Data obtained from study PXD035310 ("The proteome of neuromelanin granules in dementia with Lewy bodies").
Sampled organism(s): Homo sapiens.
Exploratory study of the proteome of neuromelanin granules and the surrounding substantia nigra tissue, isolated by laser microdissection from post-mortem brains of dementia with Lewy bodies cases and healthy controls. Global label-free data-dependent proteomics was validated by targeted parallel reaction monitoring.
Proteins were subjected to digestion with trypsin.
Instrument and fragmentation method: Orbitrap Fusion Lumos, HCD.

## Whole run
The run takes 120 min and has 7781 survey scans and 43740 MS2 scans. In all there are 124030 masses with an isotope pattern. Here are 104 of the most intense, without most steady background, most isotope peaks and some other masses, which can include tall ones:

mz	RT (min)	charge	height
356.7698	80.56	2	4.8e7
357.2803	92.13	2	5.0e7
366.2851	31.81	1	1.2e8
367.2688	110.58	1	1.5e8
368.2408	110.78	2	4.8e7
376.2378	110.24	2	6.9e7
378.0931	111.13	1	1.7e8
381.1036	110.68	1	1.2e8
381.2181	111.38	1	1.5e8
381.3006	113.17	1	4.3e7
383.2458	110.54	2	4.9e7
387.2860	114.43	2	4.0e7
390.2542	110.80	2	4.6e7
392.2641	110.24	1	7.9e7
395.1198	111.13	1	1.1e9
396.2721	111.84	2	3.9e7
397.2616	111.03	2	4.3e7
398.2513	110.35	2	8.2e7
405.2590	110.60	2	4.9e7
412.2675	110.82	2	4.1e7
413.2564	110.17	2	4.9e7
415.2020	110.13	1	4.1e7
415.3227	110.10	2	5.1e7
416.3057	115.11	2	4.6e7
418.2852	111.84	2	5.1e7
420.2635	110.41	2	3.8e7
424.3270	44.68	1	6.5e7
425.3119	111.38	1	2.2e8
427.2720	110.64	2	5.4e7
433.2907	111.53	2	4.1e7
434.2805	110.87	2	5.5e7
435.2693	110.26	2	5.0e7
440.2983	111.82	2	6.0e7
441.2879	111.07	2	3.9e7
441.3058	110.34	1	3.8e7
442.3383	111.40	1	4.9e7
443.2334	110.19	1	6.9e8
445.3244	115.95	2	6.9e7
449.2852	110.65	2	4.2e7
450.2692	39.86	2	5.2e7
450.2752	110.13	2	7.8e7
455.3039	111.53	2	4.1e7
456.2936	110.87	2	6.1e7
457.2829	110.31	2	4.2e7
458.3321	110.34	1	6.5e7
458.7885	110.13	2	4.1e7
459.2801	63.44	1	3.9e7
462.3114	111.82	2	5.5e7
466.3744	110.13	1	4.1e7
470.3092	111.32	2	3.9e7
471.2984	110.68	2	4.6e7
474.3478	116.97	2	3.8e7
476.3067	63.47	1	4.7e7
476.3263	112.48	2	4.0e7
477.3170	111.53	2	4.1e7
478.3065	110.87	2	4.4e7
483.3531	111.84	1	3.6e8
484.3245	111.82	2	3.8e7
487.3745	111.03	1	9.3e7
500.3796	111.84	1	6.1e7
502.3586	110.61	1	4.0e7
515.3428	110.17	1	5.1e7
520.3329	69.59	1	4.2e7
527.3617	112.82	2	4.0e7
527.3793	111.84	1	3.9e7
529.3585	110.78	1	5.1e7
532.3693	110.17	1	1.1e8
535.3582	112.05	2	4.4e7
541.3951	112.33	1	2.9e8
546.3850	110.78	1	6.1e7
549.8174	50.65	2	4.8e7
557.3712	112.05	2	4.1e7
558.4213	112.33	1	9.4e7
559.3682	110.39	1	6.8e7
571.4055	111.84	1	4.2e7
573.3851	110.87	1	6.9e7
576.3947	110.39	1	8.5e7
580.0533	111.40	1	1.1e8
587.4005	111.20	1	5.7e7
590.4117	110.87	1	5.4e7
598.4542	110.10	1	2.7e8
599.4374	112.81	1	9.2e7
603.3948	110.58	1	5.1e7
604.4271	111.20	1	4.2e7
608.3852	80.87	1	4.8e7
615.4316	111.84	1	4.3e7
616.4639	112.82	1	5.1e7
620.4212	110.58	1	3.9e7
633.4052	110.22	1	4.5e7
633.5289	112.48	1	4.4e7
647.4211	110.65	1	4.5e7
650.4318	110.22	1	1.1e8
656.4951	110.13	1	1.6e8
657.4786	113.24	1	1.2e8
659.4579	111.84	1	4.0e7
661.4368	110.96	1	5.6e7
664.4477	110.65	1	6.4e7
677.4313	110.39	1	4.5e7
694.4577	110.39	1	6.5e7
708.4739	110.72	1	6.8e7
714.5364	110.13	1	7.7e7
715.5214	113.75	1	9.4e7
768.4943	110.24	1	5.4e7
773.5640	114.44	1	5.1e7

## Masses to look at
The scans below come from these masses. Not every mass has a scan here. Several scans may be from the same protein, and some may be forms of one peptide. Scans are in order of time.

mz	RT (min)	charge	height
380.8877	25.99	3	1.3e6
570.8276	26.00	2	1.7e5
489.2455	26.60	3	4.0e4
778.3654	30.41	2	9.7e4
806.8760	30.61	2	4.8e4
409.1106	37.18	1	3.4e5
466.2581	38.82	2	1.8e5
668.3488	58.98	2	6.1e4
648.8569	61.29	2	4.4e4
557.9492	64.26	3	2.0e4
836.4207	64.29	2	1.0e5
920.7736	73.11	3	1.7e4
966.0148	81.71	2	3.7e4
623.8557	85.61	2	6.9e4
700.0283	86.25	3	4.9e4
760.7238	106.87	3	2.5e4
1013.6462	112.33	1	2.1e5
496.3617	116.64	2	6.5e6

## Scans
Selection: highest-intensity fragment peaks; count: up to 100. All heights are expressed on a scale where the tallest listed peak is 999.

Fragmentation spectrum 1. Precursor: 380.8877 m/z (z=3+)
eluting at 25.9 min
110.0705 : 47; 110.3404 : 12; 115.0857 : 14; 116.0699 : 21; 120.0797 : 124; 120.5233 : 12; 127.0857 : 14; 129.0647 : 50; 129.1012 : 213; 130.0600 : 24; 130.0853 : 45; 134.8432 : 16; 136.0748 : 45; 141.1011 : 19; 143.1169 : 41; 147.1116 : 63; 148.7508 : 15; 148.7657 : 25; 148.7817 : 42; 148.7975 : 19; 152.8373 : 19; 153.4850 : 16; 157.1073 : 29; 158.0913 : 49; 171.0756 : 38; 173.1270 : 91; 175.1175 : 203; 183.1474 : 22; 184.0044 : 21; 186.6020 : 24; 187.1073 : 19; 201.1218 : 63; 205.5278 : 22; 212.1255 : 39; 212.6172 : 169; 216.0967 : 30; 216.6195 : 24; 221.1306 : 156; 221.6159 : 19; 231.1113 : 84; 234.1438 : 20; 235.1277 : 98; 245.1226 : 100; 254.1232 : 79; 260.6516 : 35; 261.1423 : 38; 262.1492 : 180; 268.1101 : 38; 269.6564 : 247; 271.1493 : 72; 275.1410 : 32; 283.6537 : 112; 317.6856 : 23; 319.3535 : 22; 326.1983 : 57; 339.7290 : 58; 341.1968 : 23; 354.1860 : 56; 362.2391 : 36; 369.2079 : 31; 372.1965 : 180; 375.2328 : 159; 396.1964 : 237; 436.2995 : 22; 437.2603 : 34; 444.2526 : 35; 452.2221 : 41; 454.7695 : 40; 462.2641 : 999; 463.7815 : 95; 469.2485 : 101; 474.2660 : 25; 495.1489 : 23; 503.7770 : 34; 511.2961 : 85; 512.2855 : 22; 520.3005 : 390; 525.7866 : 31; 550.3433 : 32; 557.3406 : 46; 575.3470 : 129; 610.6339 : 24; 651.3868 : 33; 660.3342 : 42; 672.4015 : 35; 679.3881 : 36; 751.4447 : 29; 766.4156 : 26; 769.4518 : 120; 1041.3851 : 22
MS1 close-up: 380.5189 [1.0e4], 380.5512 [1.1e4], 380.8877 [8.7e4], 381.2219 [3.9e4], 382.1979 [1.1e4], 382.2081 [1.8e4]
Explained peaks:
462.2641 → y4
520.3005 → y9++
175.1175 → y1
262.1492 → y2
372.1965 → b3
375.2328 → y3
575.3470 → y5
769.4518 → y7
283.6537 → b5++
469.2485 → b4
245.1226 → y2-NH3
235.1277 → b4++
173.1270 → int(LS-CO)
511.2961 → y9-H2O++
271.1493 → int(NR)
201.1218 → int(LS)
354.1860 → b3-H2O
158.0913 → y1-NH3
557.3406 → y5-H2O
452.2221 → b4-NH3
454.7695 → y8-NH3++
679.3881 → b6
444.2526 → y4-H2O
672.4015 → y6
651.3868 → a6
275.1410 → b5-NH3++
216.0967 → b2
157.1073 → y1-H2O
751.4447 → y7-H2O
766.4156 → b7
186.6020 → b3++
Rank 1: TNRPPLSLSR (confidence 99%)
Protein: Large ribosomal subunit protein eL18 (RPL18, Q07020)

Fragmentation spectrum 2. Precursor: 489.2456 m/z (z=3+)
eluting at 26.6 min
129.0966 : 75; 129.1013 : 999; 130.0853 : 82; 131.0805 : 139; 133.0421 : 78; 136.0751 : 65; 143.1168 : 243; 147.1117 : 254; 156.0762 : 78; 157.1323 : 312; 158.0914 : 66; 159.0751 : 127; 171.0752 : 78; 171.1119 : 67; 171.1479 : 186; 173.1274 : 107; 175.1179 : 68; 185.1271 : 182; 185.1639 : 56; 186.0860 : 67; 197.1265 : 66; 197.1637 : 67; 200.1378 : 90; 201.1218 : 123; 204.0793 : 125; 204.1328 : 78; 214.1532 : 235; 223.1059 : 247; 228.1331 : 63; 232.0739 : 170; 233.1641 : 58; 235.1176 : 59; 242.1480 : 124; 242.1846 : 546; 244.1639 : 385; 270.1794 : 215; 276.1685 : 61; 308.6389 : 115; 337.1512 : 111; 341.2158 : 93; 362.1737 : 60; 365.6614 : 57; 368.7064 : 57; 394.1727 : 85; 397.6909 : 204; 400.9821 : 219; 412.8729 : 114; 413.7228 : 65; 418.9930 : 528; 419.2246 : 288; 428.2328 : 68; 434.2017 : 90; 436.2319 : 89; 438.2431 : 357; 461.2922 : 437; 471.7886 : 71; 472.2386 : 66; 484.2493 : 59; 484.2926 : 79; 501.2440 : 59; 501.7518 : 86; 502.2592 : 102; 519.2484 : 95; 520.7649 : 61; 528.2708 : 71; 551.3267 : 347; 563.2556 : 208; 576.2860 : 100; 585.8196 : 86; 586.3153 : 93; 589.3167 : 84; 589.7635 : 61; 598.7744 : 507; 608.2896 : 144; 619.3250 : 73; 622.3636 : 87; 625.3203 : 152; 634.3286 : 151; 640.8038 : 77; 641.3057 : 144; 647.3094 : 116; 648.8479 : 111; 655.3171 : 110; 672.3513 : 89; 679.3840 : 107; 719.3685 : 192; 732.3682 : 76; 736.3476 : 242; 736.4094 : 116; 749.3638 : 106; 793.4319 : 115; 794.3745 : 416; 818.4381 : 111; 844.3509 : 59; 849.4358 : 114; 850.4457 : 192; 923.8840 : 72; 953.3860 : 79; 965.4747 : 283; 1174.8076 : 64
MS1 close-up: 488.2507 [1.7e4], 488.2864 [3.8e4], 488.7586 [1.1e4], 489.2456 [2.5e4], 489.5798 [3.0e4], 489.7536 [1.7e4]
Explained peaks:
129.1013 → a1
242.1846 → a2
598.7744 → y13++
244.1639 → y2
438.2431 → y4
551.3267 → y5
965.4747 → y11
147.1117 → y1
270.1794 → b2
563.2556 → y12++
850.4457 → y10
242.1480 → int(GAL)
736.4094 → y8
793.4319 → y9
655.3171 → y14++
679.3840 → y7
341.2158 → b3
622.3636 → y6
130.0853 → y1-NH3
133.0421 → Imm-C(cam)
186.0860 → int(GGA)
276.1685 → y5++
589.7635 → y13-H2O++
501.2440 → b4
844.3509 → b9
368.7064 → y8++
Rank 1: (+57.02)-VIAC(+57.02)DGGGGALGHPK (confidence 80%)
Protein: NADH dehydrogenase [ubiquinone] iron-sulfur protein 6, mitochondrial (NDUFS6, O75380), if the peptide is right

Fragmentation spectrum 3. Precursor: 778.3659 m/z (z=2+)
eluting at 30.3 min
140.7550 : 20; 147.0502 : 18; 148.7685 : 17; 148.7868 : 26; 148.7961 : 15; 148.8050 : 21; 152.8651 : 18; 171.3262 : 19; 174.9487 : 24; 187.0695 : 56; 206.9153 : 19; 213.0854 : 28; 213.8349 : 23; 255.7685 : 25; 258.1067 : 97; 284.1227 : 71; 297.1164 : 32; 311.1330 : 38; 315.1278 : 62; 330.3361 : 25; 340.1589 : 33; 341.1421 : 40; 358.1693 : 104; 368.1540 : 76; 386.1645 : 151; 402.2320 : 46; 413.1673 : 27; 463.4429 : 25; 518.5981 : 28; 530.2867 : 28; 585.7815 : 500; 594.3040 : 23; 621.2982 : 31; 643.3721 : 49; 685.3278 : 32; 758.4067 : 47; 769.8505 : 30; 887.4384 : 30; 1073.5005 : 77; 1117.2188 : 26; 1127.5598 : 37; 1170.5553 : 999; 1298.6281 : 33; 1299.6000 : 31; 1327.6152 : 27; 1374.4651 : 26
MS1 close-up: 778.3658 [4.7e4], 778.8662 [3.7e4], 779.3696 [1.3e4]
Explained peaks:
1170.5553 → y11
585.7815 → y11++
386.1645 → b5
358.1693 → a5
258.1067 → b3
1073.5005 → y10
368.1540 → b5-H2O
284.1227 → int(PGE)
315.1278 → b4
187.0695 → b2
643.3721 → y6
402.2320 → y4
297.1164 → b4-H2O
685.3278 → y14++
621.2982 → y12++
887.4384 → y8
769.8505 → precursor-NH3++
530.2867 → y5
Rank 1: GEAGAPGEEDIQGPTK (confidence 99%)
Protein: Secretogranin-1 (CHGB, P05060)

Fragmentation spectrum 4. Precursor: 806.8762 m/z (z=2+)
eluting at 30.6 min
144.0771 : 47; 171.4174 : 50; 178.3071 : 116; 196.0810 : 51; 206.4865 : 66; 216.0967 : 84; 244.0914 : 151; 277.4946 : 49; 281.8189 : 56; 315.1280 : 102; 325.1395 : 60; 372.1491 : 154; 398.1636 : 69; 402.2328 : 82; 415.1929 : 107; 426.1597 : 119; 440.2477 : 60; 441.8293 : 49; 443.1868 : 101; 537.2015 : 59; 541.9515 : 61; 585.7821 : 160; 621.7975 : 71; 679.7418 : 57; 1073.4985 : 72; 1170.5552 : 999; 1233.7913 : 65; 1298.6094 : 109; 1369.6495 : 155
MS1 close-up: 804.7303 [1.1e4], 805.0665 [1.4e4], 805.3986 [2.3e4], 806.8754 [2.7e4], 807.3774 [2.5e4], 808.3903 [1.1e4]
Explained peaks:
1170.5552 → y11
585.7821 → y11++
1369.6495 → y14
372.1491 → b4
244.0914 → b2
1298.6094 → y13
415.1929 → a5
315.1280 → b3
443.1868 → b5
216.0967 → a2
402.2328 → y4
1073.4985 → y10
Rank 1: (+57.02)-GEAGAPGEEDIQGPTK (confidence 30%); alternatively GE(+57.02)AGAPGEEDIQGPTK (confidence 5%)
Protein: Secretogranin-1 (CHGB, P05060), if the peptide is right

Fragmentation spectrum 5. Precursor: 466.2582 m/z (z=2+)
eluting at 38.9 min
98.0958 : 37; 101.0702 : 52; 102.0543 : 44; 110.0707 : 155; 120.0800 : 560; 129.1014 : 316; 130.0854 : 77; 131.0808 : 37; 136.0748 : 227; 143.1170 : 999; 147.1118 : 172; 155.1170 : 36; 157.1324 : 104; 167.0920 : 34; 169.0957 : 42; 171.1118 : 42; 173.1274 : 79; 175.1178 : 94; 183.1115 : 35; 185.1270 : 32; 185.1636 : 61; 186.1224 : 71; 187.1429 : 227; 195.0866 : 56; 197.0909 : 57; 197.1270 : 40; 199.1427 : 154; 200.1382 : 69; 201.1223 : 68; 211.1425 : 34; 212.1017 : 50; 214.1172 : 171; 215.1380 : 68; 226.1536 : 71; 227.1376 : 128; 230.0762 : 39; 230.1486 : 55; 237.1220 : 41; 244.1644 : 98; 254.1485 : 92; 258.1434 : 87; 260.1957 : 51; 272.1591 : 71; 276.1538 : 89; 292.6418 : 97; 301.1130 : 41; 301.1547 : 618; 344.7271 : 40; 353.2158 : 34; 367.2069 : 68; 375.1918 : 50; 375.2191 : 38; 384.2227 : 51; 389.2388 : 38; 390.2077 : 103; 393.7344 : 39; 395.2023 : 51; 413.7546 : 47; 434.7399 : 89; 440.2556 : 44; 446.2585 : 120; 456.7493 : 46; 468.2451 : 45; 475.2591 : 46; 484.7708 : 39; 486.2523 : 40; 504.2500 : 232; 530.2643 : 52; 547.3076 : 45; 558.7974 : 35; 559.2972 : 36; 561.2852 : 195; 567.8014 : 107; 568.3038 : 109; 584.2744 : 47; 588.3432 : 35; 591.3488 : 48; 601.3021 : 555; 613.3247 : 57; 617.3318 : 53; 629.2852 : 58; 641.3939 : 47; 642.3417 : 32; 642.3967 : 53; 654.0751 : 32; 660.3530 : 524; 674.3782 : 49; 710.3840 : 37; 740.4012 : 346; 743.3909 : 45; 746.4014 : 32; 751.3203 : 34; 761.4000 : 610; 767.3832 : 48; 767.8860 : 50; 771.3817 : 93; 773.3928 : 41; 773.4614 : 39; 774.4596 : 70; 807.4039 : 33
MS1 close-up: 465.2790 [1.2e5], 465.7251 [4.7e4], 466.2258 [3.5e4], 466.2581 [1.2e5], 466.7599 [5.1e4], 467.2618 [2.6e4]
Explained peaks:
143.1170 → a1
761.4000 → y7
660.3530 → y6
129.1014 → y1-H2O
561.2852 → y5
147.1118 → y1
446.2585 → y4
244.1644 → a2
254.1485 → b2-H2O
276.1538 → y2
258.1434 → y2-H2O
130.0854 → y1-NH3
272.1591 → b2
767.3832 → b7-H2O
743.3909 → y7-H2O
468.2451 → b4-H2O
102.0543 → Imm-E
171.1118 → b1
486.2523 → b4
389.2388 → y3
353.2158 → b3-H2O
642.3417 → y6-H2O
Rank 1: (+57.02)-LTVDGLEK (confidence 80%)
Protein: Microtubule-associated protein RP/EB family member 3 (MAPRE3, Q9UPY8), if the peptide is right

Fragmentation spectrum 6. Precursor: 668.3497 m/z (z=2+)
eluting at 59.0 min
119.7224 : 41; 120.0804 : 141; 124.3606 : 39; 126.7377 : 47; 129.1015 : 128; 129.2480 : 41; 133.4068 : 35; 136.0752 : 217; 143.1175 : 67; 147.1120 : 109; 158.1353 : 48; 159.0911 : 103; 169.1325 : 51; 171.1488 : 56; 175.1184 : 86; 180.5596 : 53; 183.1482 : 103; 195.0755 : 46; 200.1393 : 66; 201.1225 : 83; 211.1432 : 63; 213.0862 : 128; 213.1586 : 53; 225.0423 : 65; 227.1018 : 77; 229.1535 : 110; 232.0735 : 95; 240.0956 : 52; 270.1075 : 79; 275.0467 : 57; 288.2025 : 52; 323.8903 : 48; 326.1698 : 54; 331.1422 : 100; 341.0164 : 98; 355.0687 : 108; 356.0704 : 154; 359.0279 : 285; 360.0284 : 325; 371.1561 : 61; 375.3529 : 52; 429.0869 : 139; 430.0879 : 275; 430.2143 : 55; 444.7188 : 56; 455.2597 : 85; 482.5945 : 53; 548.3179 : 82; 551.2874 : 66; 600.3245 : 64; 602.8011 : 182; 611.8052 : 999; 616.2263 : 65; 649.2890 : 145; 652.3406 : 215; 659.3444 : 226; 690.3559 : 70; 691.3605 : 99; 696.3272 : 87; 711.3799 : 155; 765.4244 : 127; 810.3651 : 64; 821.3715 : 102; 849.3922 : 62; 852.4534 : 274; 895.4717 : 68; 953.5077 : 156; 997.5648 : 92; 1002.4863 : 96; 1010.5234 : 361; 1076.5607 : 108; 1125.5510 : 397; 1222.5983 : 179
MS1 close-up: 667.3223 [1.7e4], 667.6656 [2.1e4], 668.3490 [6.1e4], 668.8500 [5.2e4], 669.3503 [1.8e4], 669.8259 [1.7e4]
Explained peaks:
611.8052 → y11++
1125.5510 → y10
1010.5234 → y9
852.4534 → y7
659.3444 → precursor-H2O++
652.3406 → y5
602.8011 → y11-H2O++
1222.5983 → y11
953.5077 → y8
120.0804 → Imm-F
213.0862 → int(PD)
765.4244 → y6
183.1482 → a2
175.1184 → y1
201.1225 → int(SL)
270.1075 → int(PDG)
551.2874 → y4
211.1432 → b2
371.1561 → int(PDGT)
326.1698 → b3
Rank 1: LPDGTSLTQTFR (confidence 99%)
Protein: UBX domain-containing protein 1 (UBXN1, Q04323)

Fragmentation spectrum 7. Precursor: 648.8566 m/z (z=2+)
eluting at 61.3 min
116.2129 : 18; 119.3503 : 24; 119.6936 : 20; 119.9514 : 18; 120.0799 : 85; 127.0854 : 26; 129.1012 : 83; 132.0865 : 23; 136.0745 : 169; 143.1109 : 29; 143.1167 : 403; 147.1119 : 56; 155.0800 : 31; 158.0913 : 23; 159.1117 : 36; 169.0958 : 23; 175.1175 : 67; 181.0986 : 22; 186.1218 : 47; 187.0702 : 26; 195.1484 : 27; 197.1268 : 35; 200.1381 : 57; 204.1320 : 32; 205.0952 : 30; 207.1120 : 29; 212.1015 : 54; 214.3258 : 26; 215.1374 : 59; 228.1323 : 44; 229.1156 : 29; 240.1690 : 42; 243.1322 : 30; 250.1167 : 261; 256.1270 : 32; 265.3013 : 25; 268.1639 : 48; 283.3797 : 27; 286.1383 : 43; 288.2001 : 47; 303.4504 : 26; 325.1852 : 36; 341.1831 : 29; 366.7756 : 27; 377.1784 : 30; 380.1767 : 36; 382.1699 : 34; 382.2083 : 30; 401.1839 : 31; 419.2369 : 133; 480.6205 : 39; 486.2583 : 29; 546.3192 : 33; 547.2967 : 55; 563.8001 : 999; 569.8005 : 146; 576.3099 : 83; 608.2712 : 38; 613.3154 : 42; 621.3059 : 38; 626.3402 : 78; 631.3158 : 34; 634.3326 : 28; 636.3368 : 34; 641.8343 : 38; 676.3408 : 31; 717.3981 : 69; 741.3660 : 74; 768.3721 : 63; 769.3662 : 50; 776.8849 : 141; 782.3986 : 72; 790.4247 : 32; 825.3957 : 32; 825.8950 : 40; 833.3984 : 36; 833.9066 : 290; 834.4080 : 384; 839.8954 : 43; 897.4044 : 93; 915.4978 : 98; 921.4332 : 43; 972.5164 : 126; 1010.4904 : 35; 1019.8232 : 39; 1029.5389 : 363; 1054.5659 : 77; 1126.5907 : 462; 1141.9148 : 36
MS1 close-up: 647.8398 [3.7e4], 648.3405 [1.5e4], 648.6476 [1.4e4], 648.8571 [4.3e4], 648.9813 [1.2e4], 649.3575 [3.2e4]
Explained peaks:
563.8001 → y11++
1126.5907 → y11
143.1167 → a1
1029.5389 → y10
419.2369 → y3
972.5164 → y9
915.4978 → y8
120.0799 → Imm-F
717.3981 → y6
175.1175 → y1
547.2967 → y4
212.1015 → int(PGG)
268.1639 → b2
240.1690 → a2
325.1852 → b3
256.1270 → int(GPT)
155.0800 → int(PG)
382.2083 → b4
127.0854 → int(PG-CO)
158.0913 → y1-NH3
Rank 1: (+57.02)-LPGGPTGLQPFR (confidence 85%)
Protein: Kelch repeat and BTB domain-containing protein 11 (KBTBD11, O94819)

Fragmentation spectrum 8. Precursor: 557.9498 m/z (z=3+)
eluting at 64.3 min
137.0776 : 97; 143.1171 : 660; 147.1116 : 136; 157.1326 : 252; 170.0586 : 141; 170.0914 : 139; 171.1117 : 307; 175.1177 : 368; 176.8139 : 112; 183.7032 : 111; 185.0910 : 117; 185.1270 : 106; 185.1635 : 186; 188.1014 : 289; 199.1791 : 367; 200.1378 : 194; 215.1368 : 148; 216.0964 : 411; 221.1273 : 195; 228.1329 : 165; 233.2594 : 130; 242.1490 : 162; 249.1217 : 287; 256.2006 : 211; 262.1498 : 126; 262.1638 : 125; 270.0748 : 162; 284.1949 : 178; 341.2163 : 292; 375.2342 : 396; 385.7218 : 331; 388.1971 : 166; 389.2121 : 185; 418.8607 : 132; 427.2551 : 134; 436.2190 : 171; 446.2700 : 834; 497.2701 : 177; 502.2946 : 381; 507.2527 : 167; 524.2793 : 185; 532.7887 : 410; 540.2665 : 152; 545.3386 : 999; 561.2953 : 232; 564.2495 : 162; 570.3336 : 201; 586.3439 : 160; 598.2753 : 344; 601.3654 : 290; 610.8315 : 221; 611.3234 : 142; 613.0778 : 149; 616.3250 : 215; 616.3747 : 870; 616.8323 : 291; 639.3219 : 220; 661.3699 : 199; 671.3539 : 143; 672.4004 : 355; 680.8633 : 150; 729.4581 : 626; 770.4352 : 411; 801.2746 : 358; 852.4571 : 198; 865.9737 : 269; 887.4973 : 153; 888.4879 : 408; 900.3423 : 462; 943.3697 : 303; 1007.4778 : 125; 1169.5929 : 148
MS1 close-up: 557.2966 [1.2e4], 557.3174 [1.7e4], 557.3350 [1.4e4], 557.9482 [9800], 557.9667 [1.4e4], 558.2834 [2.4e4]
Explained peaks:
545.3386 → y5
616.3747 → y6
446.2700 → y4
729.4581 → y7
375.2342 → y3
175.1177 → y1
943.3697 → b8
284.1949 → int(LAV)
242.1490 → int(AVA)
262.1498 → y2
Rank 1: YSQTGNYELAVALSR (confidence 99%)
Protein: Dolichyl-diphosphooligosaccharide--protein glycosyltransferase 48 kDa subunit (DDOST, P39656)

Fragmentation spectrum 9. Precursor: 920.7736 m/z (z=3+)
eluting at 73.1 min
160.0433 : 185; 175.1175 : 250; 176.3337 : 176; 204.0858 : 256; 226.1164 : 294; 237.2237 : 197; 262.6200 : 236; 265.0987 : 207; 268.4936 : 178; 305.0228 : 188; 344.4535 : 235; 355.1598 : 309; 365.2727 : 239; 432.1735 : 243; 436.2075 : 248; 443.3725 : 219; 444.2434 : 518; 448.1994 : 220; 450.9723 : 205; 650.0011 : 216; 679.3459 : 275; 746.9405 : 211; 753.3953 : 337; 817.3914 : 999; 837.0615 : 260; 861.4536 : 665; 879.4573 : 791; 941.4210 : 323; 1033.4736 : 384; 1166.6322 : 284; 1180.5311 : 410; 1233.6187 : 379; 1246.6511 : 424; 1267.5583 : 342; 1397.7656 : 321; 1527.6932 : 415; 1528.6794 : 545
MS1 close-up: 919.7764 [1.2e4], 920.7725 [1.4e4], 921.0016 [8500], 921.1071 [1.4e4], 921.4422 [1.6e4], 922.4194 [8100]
Explained peaks:
817.3914 → y7
879.4573 → b8
861.4536 → b8-H2O
1527.6932 → y13
1180.5311 → y10
1033.4736 → y9
1233.6187 → b11
1267.5583 → y11
753.3953 → y7-CH4SO
941.4210 → y16++
355.1598 → int(PQE)
226.1164 → int(PQ)
679.3459 → b6
837.0615 → y22+++
175.1175 → y1
Rank 1: NHNSLLSLPQEPYSFSEPAQQAM(+15.99)R (confidence 90%)
Protein: Lysosomal alpha-glucosidase (GAA, P10253)

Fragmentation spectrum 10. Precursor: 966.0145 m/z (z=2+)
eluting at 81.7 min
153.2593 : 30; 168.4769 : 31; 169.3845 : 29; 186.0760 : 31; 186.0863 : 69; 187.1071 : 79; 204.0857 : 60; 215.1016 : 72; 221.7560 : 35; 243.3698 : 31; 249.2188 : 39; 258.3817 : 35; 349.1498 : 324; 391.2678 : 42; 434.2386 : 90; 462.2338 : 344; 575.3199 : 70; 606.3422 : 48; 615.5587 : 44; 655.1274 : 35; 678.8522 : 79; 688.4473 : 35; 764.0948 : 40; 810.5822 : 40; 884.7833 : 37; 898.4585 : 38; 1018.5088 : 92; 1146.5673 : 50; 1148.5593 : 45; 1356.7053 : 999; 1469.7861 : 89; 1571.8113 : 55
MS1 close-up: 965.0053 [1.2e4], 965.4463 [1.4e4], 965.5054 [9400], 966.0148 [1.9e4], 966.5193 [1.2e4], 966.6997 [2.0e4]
Explained peaks:
1356.7053 → y13
462.2338 → b4
349.1498 → b3
1018.5088 → y10
434.2386 → a4
1469.7861 → y14
678.8522 → y13++
575.3199 → b5
186.0863 → b2
1146.5673 → y11
Rank 1: (+57.02)-AGYIIPLQGPGLTTTESR (confidence 40%)
Protein: Lysosomal alpha-glucosidase (GAA, P10253), if the peptide is right

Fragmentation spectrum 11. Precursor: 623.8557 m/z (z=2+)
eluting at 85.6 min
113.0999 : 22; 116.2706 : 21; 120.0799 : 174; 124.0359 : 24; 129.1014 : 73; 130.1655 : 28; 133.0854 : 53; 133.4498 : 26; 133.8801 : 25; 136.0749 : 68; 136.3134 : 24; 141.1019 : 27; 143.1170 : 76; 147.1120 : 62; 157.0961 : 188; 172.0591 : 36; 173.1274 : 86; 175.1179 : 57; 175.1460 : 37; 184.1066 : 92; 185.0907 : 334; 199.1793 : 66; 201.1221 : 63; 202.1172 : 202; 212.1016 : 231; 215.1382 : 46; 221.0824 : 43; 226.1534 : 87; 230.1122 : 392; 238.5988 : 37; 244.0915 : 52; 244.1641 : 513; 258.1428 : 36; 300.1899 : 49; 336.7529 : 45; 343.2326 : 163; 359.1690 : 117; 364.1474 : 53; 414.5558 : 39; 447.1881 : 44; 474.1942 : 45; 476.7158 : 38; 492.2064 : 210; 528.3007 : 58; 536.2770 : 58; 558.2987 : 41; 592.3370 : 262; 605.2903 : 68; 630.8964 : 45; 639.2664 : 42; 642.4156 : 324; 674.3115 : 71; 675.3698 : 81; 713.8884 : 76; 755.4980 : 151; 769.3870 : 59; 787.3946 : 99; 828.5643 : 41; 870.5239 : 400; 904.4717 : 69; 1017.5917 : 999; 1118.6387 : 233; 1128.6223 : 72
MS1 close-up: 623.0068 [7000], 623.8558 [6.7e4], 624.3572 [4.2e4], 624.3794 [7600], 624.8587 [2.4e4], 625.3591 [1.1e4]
Explained peaks:
1017.5917 → y9
244.1641 → y2
870.5239 → y8
230.1122 → b2
642.4156 → y6
1118.6387 → y10
212.1016 → b2-H2O
492.2064 → b4
202.1172 → a2
120.0799 → Imm-F
343.2326 → y3
755.4980 → y7
359.1690 → b3-H2O
787.3946 → b7-H2O
226.1534 → y2-H2O
173.1274 → int(IS-CO)
129.1014 → y1-H2O
674.3115 → b6-H2O
904.4717 → b8
605.2903 → b5
201.1221 → int(IS)
147.1120 → y1
364.1474 → int(TFD)
300.1899 → int(SLV)
474.1942 → b4-H2O
Rank 1: (+57.02)-ATFDISLVVPK (confidence 85%)
Protein: Puromycin-sensitive aminopeptidase (NPEPPS, P55786) (or a close relative)

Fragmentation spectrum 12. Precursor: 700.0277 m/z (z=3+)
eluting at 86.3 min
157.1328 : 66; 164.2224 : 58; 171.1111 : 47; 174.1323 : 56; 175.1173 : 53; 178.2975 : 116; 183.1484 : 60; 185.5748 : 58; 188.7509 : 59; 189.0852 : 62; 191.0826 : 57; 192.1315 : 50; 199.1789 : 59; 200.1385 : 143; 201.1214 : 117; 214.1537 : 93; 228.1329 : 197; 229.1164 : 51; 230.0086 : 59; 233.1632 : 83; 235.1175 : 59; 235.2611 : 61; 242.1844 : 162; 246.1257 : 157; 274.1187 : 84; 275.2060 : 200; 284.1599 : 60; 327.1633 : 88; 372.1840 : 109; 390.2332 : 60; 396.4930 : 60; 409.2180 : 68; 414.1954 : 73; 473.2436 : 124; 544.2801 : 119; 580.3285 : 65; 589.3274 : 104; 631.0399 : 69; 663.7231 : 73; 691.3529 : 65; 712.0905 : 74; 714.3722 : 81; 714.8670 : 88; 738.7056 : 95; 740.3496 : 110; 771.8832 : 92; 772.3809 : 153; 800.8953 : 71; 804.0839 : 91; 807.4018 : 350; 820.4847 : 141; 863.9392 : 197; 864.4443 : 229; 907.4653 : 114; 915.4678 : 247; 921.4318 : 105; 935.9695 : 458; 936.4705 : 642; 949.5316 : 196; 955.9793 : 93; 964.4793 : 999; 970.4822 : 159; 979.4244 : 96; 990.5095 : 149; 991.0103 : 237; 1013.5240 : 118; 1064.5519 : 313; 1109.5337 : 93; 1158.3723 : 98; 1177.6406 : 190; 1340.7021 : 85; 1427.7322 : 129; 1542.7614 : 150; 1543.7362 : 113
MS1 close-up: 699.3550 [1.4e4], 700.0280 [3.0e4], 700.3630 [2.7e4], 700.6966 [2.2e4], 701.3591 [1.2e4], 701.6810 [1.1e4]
Explained peaks:
964.4793 → y18++
936.4705 → y17++ 13C
935.9695 → y17++
807.4018 → y14++
1064.5519 → y9
864.4443 → y15++ 13C
275.2060 → y2
228.1329 → b2
863.9392 → y15++
949.5316 → y8
1177.6406 → y10
772.3809 → y13++ 13C
1542.7614 → y13
200.1385 → a2
820.4847 → y7
1427.7322 → y12
201.1214 → int(SL)
907.4653 → y16++
740.3496 → b8-H2O
372.1840 → b4
921.4318 → b9
589.3274 → y10++
955.9793 → y18-NH3++
771.8832 → y13++
1340.7021 → y11
714.3722 → y12++
390.2332 → y3
229.1164 → int(LD)
171.1111 → b1
Rank 1: (+57.02)-LGGSLADSYLDEGFLLDKK (confidence 55%)
Protein: T-complex protein 1 subunit beta (CCT2, P78371), if the peptide is right

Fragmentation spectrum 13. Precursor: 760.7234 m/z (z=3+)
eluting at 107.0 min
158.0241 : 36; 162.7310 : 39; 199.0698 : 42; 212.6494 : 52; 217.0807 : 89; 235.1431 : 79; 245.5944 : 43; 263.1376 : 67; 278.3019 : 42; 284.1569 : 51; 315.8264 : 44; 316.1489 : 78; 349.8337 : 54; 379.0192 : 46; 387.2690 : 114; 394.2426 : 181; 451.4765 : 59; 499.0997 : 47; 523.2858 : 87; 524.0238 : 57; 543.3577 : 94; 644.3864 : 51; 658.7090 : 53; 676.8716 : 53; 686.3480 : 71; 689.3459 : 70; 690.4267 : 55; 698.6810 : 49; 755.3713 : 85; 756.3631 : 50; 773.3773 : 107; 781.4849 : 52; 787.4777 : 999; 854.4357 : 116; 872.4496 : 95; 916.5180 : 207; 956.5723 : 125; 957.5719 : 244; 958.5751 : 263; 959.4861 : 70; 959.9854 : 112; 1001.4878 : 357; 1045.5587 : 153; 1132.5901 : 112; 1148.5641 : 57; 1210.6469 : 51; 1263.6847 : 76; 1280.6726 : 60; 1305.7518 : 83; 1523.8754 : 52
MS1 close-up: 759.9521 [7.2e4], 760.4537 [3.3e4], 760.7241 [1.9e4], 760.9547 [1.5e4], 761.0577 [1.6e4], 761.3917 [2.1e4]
Explained peaks:
787.4777 → y7
1001.4878 → b9
916.5180 → y8
394.2426 → y7++
1045.5587 → y9
854.4357 → b8-H2O
387.2690 → y3
1132.5901 → y10
773.3773 → b7
872.4496 → b8
543.3577 → y5
217.0807 → int(SE)
523.2858 → b5
755.3713 → b7-H2O
316.1489 → int(SVE)
686.3480 → b6
689.3459 → int(PLYSVE)
1148.5641 → b10
690.4267 → y6
199.0698 → int(SE-H2O)
Rank 1: (+57.02)-APSPLYSVEFSEEPFGVIVR (confidence 65%)
Protein: Lysosomal alpha-glucosidase (GAA, P10253), if the peptide is right

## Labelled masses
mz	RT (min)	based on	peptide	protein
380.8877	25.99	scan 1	TNRPPLSLSR	RPL18
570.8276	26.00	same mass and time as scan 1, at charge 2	TNRPPLSLSR	RPL18
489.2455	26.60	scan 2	(+57.02)-VIAC(+57.02)DGGGGALGHPK (uncertain)	NDUFS6, if the peptide is right
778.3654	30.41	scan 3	GEAGAPGEEDIQGPTK	CHGB
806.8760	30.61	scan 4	(+57.02)-GEAGAPGEEDIQGPTK (only a guess)	CHGB, if the peptide is right
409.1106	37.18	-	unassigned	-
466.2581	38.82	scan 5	(+57.02)-LTVDGLEK (uncertain)	MAPRE3, if the peptide is right
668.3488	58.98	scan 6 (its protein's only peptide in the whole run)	LPDGTSLTQTFR	UBXN1 (rests on one peptide)
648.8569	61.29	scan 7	(+57.02)-LPGGPTGLQPFR	KBTBD11
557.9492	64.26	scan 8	YSQTGNYELAVALSR	DDOST
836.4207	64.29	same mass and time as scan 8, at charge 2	YSQTGNYELAVALSR	DDOST
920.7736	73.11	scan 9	NHNSLLSLPQEPYSFSEPAQQAM(+15.99)R	GAA
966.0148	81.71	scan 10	(+57.02)-AGYIIPLQGPGLTTTESR (only a guess)	GAA, if the peptide is right
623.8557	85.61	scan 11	(+57.02)-ATFDISLVVPK	NPEPPS (or a close relative)
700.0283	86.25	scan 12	(+57.02)-LGGSLADSYLDEGFLLDKK (uncertain)	CCT2, if the peptide is right
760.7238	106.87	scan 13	(+57.02)-APSPLYSVEFSEEPFGVIVR (uncertain)	GAA, if the peptide is right
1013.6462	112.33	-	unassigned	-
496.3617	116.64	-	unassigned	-